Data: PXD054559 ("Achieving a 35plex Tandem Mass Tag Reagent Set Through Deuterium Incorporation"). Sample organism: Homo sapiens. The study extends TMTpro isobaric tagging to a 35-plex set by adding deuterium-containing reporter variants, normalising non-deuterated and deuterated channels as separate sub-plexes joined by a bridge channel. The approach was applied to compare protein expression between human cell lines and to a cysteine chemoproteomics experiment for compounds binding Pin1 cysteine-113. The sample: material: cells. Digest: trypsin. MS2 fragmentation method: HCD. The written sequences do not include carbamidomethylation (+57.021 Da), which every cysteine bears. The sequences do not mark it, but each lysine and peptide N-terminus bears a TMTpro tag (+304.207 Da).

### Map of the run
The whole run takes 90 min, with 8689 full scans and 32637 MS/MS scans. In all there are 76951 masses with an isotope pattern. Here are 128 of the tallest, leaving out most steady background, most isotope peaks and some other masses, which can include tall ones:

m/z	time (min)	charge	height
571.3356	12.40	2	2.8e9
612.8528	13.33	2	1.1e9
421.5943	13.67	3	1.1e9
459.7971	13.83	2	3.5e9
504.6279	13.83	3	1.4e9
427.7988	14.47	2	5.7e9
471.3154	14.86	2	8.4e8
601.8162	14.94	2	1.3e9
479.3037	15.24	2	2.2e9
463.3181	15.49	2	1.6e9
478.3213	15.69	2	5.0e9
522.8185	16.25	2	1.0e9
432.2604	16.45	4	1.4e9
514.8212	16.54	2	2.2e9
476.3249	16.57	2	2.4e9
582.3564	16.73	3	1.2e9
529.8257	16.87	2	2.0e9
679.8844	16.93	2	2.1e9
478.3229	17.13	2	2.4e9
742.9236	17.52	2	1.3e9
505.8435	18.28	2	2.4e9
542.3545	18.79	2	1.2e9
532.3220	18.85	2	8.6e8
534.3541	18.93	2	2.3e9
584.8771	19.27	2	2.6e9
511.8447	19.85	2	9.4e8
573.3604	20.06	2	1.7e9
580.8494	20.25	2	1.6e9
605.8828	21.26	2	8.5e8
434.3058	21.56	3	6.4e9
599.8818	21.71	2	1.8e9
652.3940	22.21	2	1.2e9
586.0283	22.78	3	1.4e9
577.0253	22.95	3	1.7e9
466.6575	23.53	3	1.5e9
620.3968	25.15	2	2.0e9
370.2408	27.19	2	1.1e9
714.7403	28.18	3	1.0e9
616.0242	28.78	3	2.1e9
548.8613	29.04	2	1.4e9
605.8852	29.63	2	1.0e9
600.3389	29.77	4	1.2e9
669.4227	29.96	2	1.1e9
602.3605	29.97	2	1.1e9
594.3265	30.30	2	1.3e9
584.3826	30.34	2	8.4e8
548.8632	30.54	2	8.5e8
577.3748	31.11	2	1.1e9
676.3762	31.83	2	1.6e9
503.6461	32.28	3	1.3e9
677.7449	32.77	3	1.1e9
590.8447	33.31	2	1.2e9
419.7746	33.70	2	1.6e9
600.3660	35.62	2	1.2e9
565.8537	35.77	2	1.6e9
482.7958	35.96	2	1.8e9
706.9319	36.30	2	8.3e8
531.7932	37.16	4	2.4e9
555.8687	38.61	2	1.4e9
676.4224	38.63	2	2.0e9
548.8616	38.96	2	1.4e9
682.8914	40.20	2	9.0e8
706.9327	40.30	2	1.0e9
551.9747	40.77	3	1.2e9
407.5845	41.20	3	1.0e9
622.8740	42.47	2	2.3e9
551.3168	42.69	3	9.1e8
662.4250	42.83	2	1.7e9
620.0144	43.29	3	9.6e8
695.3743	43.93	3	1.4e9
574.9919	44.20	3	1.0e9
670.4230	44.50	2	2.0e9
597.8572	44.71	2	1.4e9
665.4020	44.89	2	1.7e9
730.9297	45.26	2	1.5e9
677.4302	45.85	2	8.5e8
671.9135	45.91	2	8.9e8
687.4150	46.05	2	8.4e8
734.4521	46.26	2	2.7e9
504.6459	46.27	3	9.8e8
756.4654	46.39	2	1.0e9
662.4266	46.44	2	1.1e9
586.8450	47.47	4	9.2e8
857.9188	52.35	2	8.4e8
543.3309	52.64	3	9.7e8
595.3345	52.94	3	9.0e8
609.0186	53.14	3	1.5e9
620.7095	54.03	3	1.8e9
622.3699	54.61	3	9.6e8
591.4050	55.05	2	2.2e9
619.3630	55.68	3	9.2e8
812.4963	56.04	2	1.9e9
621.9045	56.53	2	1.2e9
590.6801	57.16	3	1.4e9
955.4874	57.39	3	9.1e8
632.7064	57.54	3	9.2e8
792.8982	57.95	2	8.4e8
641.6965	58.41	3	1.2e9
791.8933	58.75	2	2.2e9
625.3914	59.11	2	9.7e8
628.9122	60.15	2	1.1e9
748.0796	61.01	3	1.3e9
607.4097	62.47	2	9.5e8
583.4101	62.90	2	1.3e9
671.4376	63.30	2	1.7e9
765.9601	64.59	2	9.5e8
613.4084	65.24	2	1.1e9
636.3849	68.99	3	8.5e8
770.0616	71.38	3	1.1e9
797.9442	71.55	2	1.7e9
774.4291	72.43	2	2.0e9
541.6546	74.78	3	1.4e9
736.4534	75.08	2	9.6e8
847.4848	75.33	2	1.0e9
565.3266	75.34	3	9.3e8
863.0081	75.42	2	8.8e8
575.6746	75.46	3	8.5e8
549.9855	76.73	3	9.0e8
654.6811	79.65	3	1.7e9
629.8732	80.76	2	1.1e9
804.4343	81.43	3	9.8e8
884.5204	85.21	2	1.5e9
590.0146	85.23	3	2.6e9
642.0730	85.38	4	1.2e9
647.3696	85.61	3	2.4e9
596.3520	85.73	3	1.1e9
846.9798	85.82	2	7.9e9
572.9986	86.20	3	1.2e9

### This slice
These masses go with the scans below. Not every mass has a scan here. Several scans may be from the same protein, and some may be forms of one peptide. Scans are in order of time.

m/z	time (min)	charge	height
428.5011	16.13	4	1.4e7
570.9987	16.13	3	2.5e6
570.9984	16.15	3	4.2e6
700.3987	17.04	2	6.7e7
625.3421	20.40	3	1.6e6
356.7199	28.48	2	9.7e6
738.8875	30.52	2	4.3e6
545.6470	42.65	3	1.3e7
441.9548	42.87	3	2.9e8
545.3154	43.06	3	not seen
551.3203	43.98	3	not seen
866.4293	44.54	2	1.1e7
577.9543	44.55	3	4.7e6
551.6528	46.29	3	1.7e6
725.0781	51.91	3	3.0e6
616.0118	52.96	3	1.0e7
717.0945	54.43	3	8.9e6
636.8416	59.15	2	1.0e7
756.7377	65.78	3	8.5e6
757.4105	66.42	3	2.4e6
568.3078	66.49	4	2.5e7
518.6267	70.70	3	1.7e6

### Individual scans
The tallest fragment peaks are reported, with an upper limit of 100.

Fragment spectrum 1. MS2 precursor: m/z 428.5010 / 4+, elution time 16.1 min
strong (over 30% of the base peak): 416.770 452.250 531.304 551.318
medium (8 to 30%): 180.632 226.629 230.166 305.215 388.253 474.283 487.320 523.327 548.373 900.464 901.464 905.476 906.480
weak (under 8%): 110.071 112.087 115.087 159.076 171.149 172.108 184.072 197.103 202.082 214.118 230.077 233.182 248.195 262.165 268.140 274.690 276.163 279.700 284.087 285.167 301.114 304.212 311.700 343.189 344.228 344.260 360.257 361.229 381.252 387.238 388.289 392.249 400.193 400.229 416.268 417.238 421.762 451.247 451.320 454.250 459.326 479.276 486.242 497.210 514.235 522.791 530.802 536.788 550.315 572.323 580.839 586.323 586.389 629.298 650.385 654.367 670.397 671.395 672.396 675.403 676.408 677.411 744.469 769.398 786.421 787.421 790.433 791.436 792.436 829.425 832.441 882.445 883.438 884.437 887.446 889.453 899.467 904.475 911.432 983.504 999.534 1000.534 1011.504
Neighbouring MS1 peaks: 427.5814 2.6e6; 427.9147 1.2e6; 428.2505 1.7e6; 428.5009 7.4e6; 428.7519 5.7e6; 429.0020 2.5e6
Candidates: {"M(ox)VVNDAGRPK": 0.99}
Protein: Heat shock cognate 71 kDa protein (HSPA8, P11142)
Explained peaks:
b1+	452.250
y7++	531.304
b2+	551.318
y5++	416.770
whole tag	305.215
y2+	548.373
a2+	523.327
y6++	474.283
b2-CH4SO+	487.320
y7-NH3++	522.791
y4++	381.252
y8++	580.839
y1+	451.320
internal-ND	230.077
y2++	274.690
internal-AGR	285.167
b3+	650.385
internal-NDA	301.114
y8-NH3++	572.323
imm. R-NH3	112.087
internal-DAGR	400.193
y4-NH3+	744.469
internal-ND-CO	202.082
internal-VN	214.118
b3-CH4SO+	586.389
y3-NH3++	344.228

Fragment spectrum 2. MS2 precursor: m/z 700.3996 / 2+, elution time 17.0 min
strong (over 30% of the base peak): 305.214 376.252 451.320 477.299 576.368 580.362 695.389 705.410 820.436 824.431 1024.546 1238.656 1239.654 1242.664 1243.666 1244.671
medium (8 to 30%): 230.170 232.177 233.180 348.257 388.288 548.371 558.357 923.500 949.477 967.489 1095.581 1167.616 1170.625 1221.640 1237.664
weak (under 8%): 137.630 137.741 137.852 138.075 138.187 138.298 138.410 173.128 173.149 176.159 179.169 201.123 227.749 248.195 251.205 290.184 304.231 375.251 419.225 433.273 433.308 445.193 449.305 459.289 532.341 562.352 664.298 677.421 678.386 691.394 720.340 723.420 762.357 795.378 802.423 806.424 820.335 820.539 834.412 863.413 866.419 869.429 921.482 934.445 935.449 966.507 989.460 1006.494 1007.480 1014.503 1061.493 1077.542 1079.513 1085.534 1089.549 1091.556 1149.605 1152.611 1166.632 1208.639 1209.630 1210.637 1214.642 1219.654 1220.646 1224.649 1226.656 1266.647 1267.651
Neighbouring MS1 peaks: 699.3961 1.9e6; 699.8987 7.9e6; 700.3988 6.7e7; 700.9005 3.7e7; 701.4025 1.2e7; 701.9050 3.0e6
Candidates: {"ATVEDEK": 0.99}
Protein: Heat shock cognate 71 kDa protein (HSPA8, P11142)
Explained peaks:
b5+	820.436
y2+	580.362
b1+	376.252
b2+	477.299
y4+	824.431
y1+	451.320
y3+	695.389
b3+	576.368
b4+	705.410
y6+	1024.546
whole tag	305.214
b6+	949.477
a1+	348.257
y5+	923.500
a3+	548.371
b3-H2O+	558.357
a6+	921.482
y2-H2O+	562.352
a2+	449.305
p-H2O++	691.394
b2-H2O+	459.289
y4-H2O+	806.424
b5-H2O+	802.423
internal-TV	201.123
internal-TV-CO	173.128
y1-H2O+	433.308
internal-TVED	445.193

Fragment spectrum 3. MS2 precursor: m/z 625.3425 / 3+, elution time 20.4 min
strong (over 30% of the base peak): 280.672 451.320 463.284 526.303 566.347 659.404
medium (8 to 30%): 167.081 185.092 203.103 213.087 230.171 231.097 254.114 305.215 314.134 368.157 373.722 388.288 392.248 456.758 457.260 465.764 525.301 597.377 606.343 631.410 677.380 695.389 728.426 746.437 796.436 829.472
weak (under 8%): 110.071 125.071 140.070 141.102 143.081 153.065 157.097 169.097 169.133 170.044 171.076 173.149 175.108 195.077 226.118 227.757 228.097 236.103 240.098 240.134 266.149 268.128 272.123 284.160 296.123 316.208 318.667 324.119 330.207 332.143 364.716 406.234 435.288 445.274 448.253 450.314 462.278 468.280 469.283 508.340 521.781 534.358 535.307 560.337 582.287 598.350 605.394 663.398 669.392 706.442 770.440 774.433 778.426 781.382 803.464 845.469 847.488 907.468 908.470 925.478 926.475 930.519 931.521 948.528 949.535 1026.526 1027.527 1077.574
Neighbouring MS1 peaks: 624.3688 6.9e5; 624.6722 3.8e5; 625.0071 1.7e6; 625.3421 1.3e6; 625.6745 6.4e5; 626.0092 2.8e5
Candidates: {"SAPVSTTETEDK selected as M+1": 0.99}
Protein: Intermembrane lipid transfer protein VPS13A (VPS13A, Q96RL7)
Explained peaks:
b2+	463.284
b4+	659.404
y2+	566.347
y1+	451.320
y4+	796.436
y3+	695.389
b5+	746.437
internal-TT	203.103
b5-H2O+	728.426
internal-TT-H2O	185.092
a4+	631.410
b1+	392.248
internal-TE	231.097
whole tag	305.215
internal-TE-H2O	213.087
b6-H2O+	829.472
internal-TTE-H2O	314.134
y3-H2O+	677.380
b3+	560.337
y5+ iso1	926.475
b6+	847.488
a2+	435.288
internal-PVS-H2O	266.149
b2-H2O+	445.274
y5-H2O+ iso1	908.470
y5+	925.478
y5-H2O+	907.468
internal-AP	169.097
b7-H2O+ iso1	931.521
b7-H2O+	930.519
internal-PVS	284.160
internal-TTE	332.143
internal-AP-CO	141.102
y6+ iso1	1027.527
internal-TT-CO	175.108
b8+	1077.574
b7+ iso1	949.535
y4-H2O+	778.426
y6+	1026.526
b7+	948.528

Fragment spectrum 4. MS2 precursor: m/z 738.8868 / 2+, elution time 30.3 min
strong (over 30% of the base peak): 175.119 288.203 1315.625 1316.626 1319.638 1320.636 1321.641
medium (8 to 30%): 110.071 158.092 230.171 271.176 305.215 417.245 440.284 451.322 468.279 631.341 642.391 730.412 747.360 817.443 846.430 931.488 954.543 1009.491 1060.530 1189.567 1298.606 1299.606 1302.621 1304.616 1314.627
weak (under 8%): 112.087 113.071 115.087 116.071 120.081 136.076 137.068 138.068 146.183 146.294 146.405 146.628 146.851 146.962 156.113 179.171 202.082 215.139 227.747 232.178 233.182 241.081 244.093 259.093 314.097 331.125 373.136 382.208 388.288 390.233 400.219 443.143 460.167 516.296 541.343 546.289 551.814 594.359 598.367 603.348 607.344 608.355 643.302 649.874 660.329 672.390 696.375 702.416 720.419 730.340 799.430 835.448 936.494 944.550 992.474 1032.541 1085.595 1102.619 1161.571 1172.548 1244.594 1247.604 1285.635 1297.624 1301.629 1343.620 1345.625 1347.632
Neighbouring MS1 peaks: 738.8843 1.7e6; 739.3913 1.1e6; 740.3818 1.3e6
Candidates: {"YYVSNEELR": 0.99}
Protein: Elongation factor 1-gamma (EEF1G, P26641)
Explained peaks:
y1+	175.119
y2+	288.203
b2+	631.341
b1+	468.279
b3+	730.412
y8+	1009.491
y1-NH3+	158.092
y3+	417.245
whole tag	305.215
y6+	747.360
a1+	440.284
y2-NH3+	271.176
b4+	817.443
b7+	1189.567
y7+	846.430
b5+	931.488
b6+	1060.530
b7-NH3+	1172.548
imm. Y	136.076
y5-NH3+	643.302
y5+	660.329
y4+	546.289
a3+	702.416
internal-SNE	331.125
imm. R-NH3	112.087
b4-H2O+	799.430
internal-SNEE	460.167
y3-NH3+	400.219
y8-NH3+	992.474
internal-NEE	373.136
a2+	603.348
a7+	1161.571
b8-NH3+	1285.635
y6-NH3+	730.340

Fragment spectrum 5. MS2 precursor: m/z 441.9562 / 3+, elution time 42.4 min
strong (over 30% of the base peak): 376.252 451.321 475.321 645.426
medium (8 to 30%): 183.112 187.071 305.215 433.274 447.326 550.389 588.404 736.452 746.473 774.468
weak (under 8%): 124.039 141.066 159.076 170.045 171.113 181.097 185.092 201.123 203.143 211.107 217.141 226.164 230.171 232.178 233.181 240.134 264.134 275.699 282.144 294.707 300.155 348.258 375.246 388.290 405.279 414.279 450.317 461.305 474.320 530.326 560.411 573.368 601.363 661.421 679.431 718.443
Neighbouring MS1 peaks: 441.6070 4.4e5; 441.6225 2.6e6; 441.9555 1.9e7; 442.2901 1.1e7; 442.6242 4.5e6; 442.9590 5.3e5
Candidates: {"AVLGEVK": 0.99}
Protein: Elongation factor 1-gamma (EEF1G, P26641)
Explained peaks:
y1+	451.321
b2+	475.321
b1+	376.252
b4+	645.426
y2+	550.389
b5+	774.468
b3+	588.404
internal-GE	187.071
a2+	447.326
whole tag	305.215
y4+	736.452
a5+	746.473
a1+	348.258
internal-GE-CO	159.076
internal-LG	171.113
y3+	679.431
y2++	275.699
a3+	560.411
internal-LGE-H2O	282.144
y4-H2O+	718.443
internal-LGE	300.155
y3-H2O+	661.421
y1++	226.164

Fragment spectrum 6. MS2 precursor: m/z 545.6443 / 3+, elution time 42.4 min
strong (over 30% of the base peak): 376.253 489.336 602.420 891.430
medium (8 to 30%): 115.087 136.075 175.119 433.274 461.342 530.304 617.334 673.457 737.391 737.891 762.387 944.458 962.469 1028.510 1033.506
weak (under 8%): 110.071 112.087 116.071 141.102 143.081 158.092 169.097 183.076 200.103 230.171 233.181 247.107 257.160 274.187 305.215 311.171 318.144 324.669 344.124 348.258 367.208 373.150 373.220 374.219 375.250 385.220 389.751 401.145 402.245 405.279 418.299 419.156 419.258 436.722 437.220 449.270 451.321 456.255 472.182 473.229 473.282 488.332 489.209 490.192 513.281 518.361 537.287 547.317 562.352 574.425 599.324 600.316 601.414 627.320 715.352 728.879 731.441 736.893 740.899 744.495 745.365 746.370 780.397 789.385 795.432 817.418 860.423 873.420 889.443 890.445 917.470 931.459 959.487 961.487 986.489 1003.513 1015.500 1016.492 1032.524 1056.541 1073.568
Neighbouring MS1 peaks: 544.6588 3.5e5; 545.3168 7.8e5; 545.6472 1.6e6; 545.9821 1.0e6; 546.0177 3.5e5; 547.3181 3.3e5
Candidates: {"ALIAAQ(-nh3)YSGAQVR": 0.90}
Protein: Elongation factor 1-gamma (EEF1G, P26641)
Explained peaks:
b2+	489.336
b3+	602.420
y8+	891.430
b1+	376.253
b4+	673.457
y1+	175.119
imm. Y	136.075
y9+	962.469
y5+	530.304
internal-AA-CO	115.087
y6+	617.334
y7-H2O+	762.387
y10+	1033.506
a2+	461.342
y9-H2O+	944.458
internal-AA	143.081
y8-H2O+	873.420
a3+	574.425
y6-H2O+	599.324
y1-NH3+	158.092
a1+	348.258
y2+	274.187
b5+	744.495
whole tag	305.215
y3-NH3+	385.220
y3+	402.245
y4+	473.282
internal-Q(-nh3)YSG	419.156
internal-AQ	200.103
y2-NH3+	257.160
imm. R-NH3	112.087
y5-NH3+	513.281
y10-H2O+	1015.500
internal-AQ(-nh3)	183.076
y7+	780.397
y9-NH3++	473.229
y4-NH3+	456.255

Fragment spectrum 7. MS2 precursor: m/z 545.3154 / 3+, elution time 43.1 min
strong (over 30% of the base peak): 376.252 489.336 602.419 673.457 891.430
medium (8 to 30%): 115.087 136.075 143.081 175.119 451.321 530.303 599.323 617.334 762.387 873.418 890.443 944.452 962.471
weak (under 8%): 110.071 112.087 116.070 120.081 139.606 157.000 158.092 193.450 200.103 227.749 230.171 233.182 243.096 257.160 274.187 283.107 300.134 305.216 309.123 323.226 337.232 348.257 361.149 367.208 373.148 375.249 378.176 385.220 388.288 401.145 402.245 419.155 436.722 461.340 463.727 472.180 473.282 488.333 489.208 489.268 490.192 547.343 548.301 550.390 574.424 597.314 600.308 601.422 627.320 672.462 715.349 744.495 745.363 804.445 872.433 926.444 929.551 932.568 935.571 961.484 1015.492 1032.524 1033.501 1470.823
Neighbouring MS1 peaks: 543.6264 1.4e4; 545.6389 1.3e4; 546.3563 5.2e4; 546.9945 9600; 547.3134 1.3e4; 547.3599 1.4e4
Candidates: not identified

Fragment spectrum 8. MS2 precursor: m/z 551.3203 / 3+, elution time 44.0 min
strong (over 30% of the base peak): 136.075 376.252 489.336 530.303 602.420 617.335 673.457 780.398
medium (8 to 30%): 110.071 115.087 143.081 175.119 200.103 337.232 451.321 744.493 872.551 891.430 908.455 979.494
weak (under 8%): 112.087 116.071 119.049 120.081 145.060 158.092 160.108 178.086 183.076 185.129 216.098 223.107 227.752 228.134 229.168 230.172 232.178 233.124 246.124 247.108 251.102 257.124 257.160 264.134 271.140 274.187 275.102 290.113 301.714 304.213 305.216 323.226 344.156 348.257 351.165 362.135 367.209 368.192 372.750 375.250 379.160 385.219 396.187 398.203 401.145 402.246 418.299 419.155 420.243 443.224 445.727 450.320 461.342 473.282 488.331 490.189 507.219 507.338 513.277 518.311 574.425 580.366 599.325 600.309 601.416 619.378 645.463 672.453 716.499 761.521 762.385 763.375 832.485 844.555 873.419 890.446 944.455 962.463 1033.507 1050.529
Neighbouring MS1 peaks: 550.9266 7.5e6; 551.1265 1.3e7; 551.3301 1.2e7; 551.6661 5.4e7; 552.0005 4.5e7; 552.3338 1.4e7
Compared with scan 6, the neutral mass is about 17.03 Da heavier. Shared peaks include scan 6's b5+, y1+, y2+, y3+, y4+, y5+, y6+ and y7+. Moved by the same mass: that scan's y8+ to 908.455, y9+ to 979.494, y10+ to 1050.529.
Candidates: {"ALIAAQYSGAQVR": 0.99}
Protein: Elongation factor 1-gamma (EEF1G, P26641)
Explained peaks:
b2+	489.336
b3+	602.420
y6+	617.335
b4+	673.457
y7+	780.398
imm. Y	136.075
y5+	530.303
b1+	376.252
b5+	744.493
y1+	175.119
y8-NH3+	891.430
y8+	908.455
internal-AQ	200.103
internal-AA	143.081
b6+	872.551
internal-AA-CO	115.087
y9+	979.494
a3+	574.425
y4+	473.282
a2+	461.342
y1-NH3+	158.092
internal-SGAQ	344.156
whole tag	305.216
y3+	402.246
y2+	274.187
y8-H2O++	445.727
y10+	1050.529
y2-NH3+	257.160
internal-GAQ	257.124
y7-H2O+	762.385
a1+	348.257
y7-NH3+	763.375
y9-NH3+	962.463
internal-SGA	216.098
y6-H2O+	599.325
y6-NH3+	600.309
y3-NH3+	385.219
internal-AAQ	271.140
internal-YS-CO	223.107
internal-QYS	379.160
internal-SG	145.060
y8-H2O+	890.446
a4+	645.463
internal-IA	185.129
y10-NH3+	1033.507
y5-NH3+	513.277
imm. R-NH3	112.087
a6+	844.555
internal-YS	251.102
a5+	716.499
internal-QV	228.134

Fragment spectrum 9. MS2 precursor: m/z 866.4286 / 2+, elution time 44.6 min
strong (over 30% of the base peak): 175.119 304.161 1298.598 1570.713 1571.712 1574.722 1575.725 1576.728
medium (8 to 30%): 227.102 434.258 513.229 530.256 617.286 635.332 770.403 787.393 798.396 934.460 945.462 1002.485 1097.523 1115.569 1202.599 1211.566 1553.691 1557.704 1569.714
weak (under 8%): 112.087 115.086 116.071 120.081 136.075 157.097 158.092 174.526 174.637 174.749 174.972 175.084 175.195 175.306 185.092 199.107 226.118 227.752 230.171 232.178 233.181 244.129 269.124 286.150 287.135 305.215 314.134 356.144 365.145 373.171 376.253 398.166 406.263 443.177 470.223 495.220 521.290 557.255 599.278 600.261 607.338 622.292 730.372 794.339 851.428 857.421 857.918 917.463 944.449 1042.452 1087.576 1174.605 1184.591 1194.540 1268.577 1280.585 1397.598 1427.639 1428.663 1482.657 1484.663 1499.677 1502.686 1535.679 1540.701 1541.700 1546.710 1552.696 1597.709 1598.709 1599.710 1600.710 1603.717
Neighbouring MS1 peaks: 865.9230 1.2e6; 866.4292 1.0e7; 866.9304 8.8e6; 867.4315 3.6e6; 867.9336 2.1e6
Candidates: {"ESNYFGLSPEER": 0.99}
Protein: OTU domain-containing protein 4 (OTUD4, Q01804)
Explained peaks:
y1+	175.119
y2+	304.161
y11+	1298.598
b6+	1002.485
y4+	530.256
y4-NH3+	513.229
b1+	434.258
b4+	798.396
b3+	635.332
y7+	787.393
y8+	934.460
y5+	617.286
b5+	945.462
y9+	1097.523
b8+	1202.599
b7+	1115.569
a4+	770.403
y10+	1211.566
internal-PE	227.102
imm. F	120.081
b2+	521.290
y5-NH3+	600.261
a1+	406.263
whole tag	305.215
p-NH3++	857.918
imm. Y	136.075
a5+	917.463
internal-PEE	356.144
y1-NH3+	158.092
a7+	1087.576
imm. R-NH3	112.087
y2-NH3+	287.135
y6+	730.372
y10-NH3+	1194.540
b11-NH3+ iso1	1541.700
b8-H2O+	1184.591
internal-PE-CO	199.107
p-H2O++	857.421
b11-NH3+	1540.701
a3+	607.338
internal-SPEE	443.177
internal-SNY	365.145
internal-SP	185.092
internal-SPE	314.134
y11-H2O+	1280.585
internal-SP-CO	157.097
a8+	1174.605
y5-H2O+	599.278
y2-H2O+	286.150

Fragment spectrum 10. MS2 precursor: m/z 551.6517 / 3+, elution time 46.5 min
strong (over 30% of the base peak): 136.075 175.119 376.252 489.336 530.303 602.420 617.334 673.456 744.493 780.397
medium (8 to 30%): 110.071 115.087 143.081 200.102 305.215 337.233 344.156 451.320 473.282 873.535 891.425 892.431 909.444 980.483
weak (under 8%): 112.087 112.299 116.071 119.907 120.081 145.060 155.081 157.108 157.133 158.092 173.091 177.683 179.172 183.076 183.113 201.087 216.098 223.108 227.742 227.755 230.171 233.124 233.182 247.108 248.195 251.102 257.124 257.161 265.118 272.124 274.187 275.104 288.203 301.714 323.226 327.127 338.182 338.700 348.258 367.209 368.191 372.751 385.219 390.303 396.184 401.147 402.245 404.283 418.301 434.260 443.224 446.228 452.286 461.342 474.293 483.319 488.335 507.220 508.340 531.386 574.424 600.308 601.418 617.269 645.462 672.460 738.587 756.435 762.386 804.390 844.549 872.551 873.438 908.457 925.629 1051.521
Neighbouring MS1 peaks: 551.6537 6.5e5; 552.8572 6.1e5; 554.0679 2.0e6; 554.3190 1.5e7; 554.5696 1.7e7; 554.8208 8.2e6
Compared with scan 8, this peptide measures about 0.99 Da heavier. The peaks in common include scan 8's b5+, y1+, y2+, y3+, y4+, y5+, y6+ and y7+. Moved by the same mass: scan 8's b6+ to 873.535, y8+ to 909.444, y9+ to 980.483, y10+ to 1051.521.
Candidates: {"ALIAAQ(deam)YSGAQVR": 0.85}
Protein: Elongation factor 1-gamma (EEF1G, P26641)
Explained peaks:
b3+	602.420
b2+	489.336
imm. Y	136.075
y6+	617.334
b4+	673.456
y7+	780.397
y5+	530.303
b1+	376.252
y1+	175.119
b5+	744.493
y8+	909.444
b6+	873.535
whole tag	305.215
internal-AA	143.081
y9+	980.483
internal-AA-CO	115.087
y4+	473.282
internal-SGAQ	344.156
y8-H2O+	891.425
internal-AQ	200.102
y1-NH3+	158.092
a3+	574.424
internal-AQ(deam)	201.087
a2+	461.342
a1+	348.258
y2-NH3+	257.161
internal-GAQ	257.124
internal-SGA	216.098
y10+	1051.521
y3+	402.245
y3-NH3+	385.219
internal-YS-CO	223.108
internal-YS	251.102
y2+	274.187
internal-AAQ(deam)	272.124
y7-H2O+	762.386
internal-SG	145.060
internal-AQ(deam)-CO	173.091
imm. R-NH3	112.087
a4+	645.462
y6-NH3+	600.308
y1-H2O+	157.108

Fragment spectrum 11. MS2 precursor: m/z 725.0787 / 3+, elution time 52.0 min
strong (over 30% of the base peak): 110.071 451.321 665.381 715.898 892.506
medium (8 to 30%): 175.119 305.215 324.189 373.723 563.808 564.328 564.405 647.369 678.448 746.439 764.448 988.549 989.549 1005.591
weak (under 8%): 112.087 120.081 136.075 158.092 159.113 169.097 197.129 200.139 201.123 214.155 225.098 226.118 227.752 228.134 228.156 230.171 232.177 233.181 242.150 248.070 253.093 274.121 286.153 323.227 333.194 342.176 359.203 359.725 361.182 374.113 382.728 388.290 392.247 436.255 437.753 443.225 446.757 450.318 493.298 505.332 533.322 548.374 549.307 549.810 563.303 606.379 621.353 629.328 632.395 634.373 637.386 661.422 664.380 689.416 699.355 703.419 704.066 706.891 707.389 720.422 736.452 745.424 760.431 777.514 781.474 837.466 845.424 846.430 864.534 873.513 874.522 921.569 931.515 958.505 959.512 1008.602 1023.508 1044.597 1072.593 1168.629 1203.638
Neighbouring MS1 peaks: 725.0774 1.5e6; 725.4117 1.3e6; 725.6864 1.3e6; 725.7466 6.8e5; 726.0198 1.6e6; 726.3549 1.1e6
Candidates: {"STATVQICSGSVNLK": 0.99}
Protein: Protein odr-4 homolog (ODR4, Q5SWX8)
Explained peaks:
b4+	665.381
y1+	451.321
b6+	892.506
y3+	678.448
b5+	764.448
b4-H2O+	647.369
y2+	564.405
b3+	564.328
b7+	1005.591
whole tag	305.215
b5-H2O+	746.439
y4+	777.514
y7+	1008.602
internal-VQ	228.134
y6+	921.569
b1+	392.247
b2+	493.298
y8+	1168.629
y3-NH3+	661.422
internal-IC	274.121
a5+	736.452
internal-QI-CO	214.155
internal-CS	248.070
internal-VQ-CO	200.139
internal-TV	201.123
internal-QI	242.150
a4+	637.386

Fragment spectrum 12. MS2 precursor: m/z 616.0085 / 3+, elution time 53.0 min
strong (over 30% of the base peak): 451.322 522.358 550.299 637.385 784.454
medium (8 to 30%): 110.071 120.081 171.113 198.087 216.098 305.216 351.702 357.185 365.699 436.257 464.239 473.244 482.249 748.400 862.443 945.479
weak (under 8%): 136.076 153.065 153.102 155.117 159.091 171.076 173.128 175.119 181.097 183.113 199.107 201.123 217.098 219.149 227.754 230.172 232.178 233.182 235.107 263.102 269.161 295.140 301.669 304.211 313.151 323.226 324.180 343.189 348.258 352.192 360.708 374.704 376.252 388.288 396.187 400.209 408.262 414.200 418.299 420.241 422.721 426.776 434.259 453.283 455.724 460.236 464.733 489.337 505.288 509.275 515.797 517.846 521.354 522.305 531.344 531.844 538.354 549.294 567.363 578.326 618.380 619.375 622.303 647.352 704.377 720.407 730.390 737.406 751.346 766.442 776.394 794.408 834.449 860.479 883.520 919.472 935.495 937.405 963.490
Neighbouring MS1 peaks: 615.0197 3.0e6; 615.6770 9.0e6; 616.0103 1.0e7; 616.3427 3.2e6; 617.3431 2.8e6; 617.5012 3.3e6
Candidates: {"MNPTNTVFDAK": 0.99}
Protein: Heat shock cognate 71 kDa protein (HSPA8, P11142)
Explained peaks:
b2+	550.299
y4+	784.454
y2+	522.358
y1+	451.322
y3+	637.385
b4+	748.400
imm. F	120.081
b1+	436.257
b6-H2O+	945.479
internal-TN-H2O	198.087
whole tag	305.216
b5+	862.443
internal-TN	216.098
internal-PT-CO	171.113
b4-H2O+	730.390
b6+	963.490
internal-PT-H2O	181.097
a2+	522.305
internal-FD	263.102
internal-FD-CO	235.107
internal-TV-CO	173.128
internal-NPT-H2O	295.140
a4+	720.407
b3+	647.352
a1+	408.262
y5+	883.520
internal-PT	199.107
y3-H2O+	619.375
internal-TV	201.123
internal-PTNT	414.200
y4-H2O+	766.442
internal-NPT	313.151
a5+	834.449
a6+	935.495
internal-TV-H2O	183.113

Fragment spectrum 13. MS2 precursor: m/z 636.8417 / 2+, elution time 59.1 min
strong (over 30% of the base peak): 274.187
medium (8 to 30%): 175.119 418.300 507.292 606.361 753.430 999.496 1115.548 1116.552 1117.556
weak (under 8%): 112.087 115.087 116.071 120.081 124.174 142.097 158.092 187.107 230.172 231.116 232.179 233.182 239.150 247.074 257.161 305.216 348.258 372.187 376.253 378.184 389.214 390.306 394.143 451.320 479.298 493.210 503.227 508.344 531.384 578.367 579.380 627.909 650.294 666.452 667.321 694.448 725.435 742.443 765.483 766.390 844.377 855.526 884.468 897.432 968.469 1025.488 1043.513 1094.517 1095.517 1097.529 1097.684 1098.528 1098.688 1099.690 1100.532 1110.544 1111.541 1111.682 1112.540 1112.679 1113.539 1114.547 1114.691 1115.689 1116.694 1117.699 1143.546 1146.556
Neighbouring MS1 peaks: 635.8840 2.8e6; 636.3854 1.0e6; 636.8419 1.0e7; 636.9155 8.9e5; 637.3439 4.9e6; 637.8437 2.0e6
Candidates: {"AMVFMDVR": 0.99}
Protein: Intermembrane lipid transfer protein VPS13A (VPS13A, Q96RL7)
Explained peaks:
y2+	274.187
y1+	175.119
b3+	606.361
b6+	999.496
b2+	507.292
b4+	753.430
b1+	376.253
y2-NH3+	257.161
imm. F	120.081
y1-NH3+	158.092
whole tag	305.216
internal-FMD	394.143
a3+	578.367
y7+	897.432
a1+	348.258
b5+	884.468
y3-NH3+	372.187
y5+	667.321
y3+	389.214
y6+	766.390
internal-VFMD	493.210
a4+	725.435
internal-MV	231.116
internal-MVF	378.184
imm. R-NH3	112.087
a2+	479.298
y4-NH3+	503.227
y5-NH3+	650.294
internal-MD	247.074

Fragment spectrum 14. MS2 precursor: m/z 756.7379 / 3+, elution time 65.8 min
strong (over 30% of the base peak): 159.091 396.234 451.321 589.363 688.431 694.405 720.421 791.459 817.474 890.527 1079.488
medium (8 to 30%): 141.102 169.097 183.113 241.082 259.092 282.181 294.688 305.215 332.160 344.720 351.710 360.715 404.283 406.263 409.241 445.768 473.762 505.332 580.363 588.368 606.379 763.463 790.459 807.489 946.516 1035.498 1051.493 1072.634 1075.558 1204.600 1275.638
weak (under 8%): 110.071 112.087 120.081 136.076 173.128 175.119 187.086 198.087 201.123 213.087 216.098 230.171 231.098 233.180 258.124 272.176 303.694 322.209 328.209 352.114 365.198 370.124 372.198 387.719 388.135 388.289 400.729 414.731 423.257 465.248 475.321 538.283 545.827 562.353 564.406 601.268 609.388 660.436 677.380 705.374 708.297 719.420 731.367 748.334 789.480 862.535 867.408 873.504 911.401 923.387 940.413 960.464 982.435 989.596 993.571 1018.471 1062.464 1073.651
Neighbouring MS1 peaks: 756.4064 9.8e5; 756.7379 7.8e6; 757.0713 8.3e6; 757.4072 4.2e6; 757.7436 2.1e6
Candidates: {"TVTNAVVTVPAYFNDS(-h2o)QR": 0.80}
Protein: Heat shock cognate 71 kDa protein (HSPA8, P11142), if the peptide is right
Explained peaks:
b5+	791.459
b4+	720.421
y9+	1079.488
b6+	890.527
b2+	505.332
b3+	606.379
b8-H2O+	1072.634
internal-PAY	332.160
b3-H2O+	588.368
a5+	763.463
whole tag	305.215
b1+	406.263
y7+	911.401
imm. F	120.081
imm. Y	136.076
imm. R-NH3	112.087
y6+	748.334
internal-PAYFND	708.297
b7+	989.596
y8+	982.435
y3+	372.198
y5+	601.268
a6+	862.535
y9-NH3+	1062.464
y1+	175.119
b6-NH3+	873.504

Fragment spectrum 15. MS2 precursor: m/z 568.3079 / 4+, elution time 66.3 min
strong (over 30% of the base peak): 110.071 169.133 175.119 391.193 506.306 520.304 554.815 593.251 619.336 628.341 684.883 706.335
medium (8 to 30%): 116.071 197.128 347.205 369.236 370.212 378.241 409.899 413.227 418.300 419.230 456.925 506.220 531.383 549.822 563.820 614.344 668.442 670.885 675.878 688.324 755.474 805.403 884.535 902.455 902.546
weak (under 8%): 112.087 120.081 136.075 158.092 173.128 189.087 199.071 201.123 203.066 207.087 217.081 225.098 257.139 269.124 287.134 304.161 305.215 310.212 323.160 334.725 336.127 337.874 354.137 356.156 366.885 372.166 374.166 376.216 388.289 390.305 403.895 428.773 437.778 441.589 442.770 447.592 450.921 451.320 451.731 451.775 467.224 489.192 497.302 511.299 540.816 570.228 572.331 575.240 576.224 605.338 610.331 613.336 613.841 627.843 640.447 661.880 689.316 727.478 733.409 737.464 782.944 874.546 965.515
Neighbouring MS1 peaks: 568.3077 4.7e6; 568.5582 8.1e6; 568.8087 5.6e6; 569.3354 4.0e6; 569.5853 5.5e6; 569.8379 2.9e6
Candidates: {"LLHSFHSELPVLSDSER": 0.99}
Protein: Nuclear pore complex protein Nup88 (NUP88, Q99567)
Explained peaks:
b8++	628.341
y6+	706.335
y5+	593.251
b9++	684.883
imm. H	110.071
b8-H2O++	619.336
y3+	391.193
b6++	520.304
internal-PV-CO	169.133
b7-H2O++	554.815
y1+	175.119
b7++	563.820
y7+	805.403
y8+	902.455
y4+	506.220
b8+++	419.230
b2+	531.383
b5+	902.546
b1+	418.300
internal-PV	197.128
b4+	755.474
b3+	668.442
b9-H2O++	675.878
b4++	378.241
b5-H2O+	884.535
b6+++	347.205
b9+++	456.925
b4-H2O++	369.236
y6-H2O+	688.324
internal-SE	217.081
b3++	334.725
b7+++	376.216
b5-H2O++	442.770
b10++	733.409
y1-NH3+	158.092
internal-HS	225.098
a5+	874.546
y3-NH3+	374.166
y6-NH3+	689.316
b5++	451.775
internal-SD	203.066
imm. F	120.081
y8++	451.731
y5-H2O+	575.240
internal-HSF	372.166
b6-H2O++	511.299
a3+	640.447
y5-NH3+	576.224
b4-H2O+	737.464
internal-HSEL	467.224
internal-HS-H2O	207.087
y2-NH3+	287.134
internal-SE-CO	189.087
b11++	782.944
a1+	390.305
internal-LS	201.123
y4-NH3+	489.192
whole tag	305.215
imm. R-NH3	112.087
y2+	304.161
internal-LPV	310.212
internal-SE-H2O	199.071
a4+	727.478
internal-LS-CO	173.128

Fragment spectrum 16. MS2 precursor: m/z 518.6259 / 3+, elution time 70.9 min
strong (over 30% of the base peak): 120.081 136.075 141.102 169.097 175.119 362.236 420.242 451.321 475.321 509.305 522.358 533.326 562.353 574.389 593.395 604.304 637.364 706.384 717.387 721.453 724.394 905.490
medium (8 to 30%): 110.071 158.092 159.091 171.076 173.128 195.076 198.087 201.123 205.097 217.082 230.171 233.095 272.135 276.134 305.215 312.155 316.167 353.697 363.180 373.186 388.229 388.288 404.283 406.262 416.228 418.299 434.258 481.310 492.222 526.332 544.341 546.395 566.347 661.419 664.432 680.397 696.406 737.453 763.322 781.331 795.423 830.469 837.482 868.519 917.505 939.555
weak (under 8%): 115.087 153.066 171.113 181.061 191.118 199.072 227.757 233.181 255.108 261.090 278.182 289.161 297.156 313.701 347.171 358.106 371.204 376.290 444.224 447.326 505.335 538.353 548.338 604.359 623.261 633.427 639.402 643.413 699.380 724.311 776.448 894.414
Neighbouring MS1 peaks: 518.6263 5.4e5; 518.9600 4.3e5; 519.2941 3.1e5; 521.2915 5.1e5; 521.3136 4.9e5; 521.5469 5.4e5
Candidates: {"GFQSLLSEVNR": 0.99}
Protein: Serpin B8 (SERPINB8, P50452)
Explained peaks:
imm. F	120.081
y5+	604.304
y6+	717.387
b2+	509.305
b4+	724.394
b4-H2O+	706.384
b1+	362.236
b3+	637.364
y1+	175.119
whole tag	305.215
y3+	388.229
a2+	481.310
y8+	917.505
y7+	830.469
y2-NH3+	272.135
b5+	837.482
y1-NH3+	158.092
y6-H2O+	699.380
y3-NH3+	371.204
y2+	289.161

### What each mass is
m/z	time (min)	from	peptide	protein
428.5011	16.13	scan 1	M(ox)VVNDAGRPK	HSPA8
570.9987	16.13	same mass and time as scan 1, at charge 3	M(ox)VVNDAGRPK	HSPA8
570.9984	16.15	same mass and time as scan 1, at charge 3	M(ox)VVNDAGRPK	HSPA8
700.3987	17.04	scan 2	ATVEDEK	HSPA8
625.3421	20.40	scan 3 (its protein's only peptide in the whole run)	SAPVSTTETEDK selected as M+1	VPS13A (rests on one peptide)
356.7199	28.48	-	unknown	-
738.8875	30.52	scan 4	YYVSNEELR	EEF1G
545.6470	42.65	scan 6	ALIAAQ(-nh3)YSGAQVR	EEF1G
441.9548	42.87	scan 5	AVLGEVK	EEF1G
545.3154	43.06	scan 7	unknown	-
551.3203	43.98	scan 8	ALIAAQYSGAQVR	EEF1G
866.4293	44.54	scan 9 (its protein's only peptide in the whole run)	ESNYFGLSPEER	OTUD4 (rests on one peptide)
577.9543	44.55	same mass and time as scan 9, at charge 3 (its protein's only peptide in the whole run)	ESNYFGLSPEER	OTUD4 (rests on one peptide)
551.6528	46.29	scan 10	ALIAAQ(deam)YSGAQVR	EEF1G
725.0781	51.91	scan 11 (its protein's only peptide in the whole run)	STATVQICSGSVNLK	ODR4 (rests on one peptide)
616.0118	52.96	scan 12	MNPTNTVFDAK	HSPA8
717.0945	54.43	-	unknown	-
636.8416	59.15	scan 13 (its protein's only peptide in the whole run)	AMVFMDVR	VPS13A (rests on one peptide)
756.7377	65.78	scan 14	TVTNAVVTVPAYFNDS(-h2o)QR (uncertain)	HSPA8, if the peptide is right
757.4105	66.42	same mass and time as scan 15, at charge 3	LLHSFHSELPVLSDSER	NUP88
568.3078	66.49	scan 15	LLHSFHSELPVLSDSER	NUP88
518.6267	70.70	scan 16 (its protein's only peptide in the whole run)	GFQSLLSEVNR	SERPINB8 (rests on one peptide)

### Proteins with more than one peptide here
- Scans 1, 2 and 12: 3 peptides of Heat shock cognate 71 kDa protein (HSPA8, P11142). These scans cover residues 61-71, 93-102 and 551-557 of its 646 residues. Scan 14 may belong here too.
- Scans 3 and 13: 2 peptides of Intermembrane lipid transfer protein VPS13A (VPS13A, Q96RL7). These scans cover residues 753-760 and 1021-1032 of its 3174 residues.
- Scans 4, 5, 6, 8 and 10: 3 peptides of Elongation factor 1-gamma (EEF1G, P26641). These scans cover residues 18-30, 77-85 and 202-208 of its 437 residues.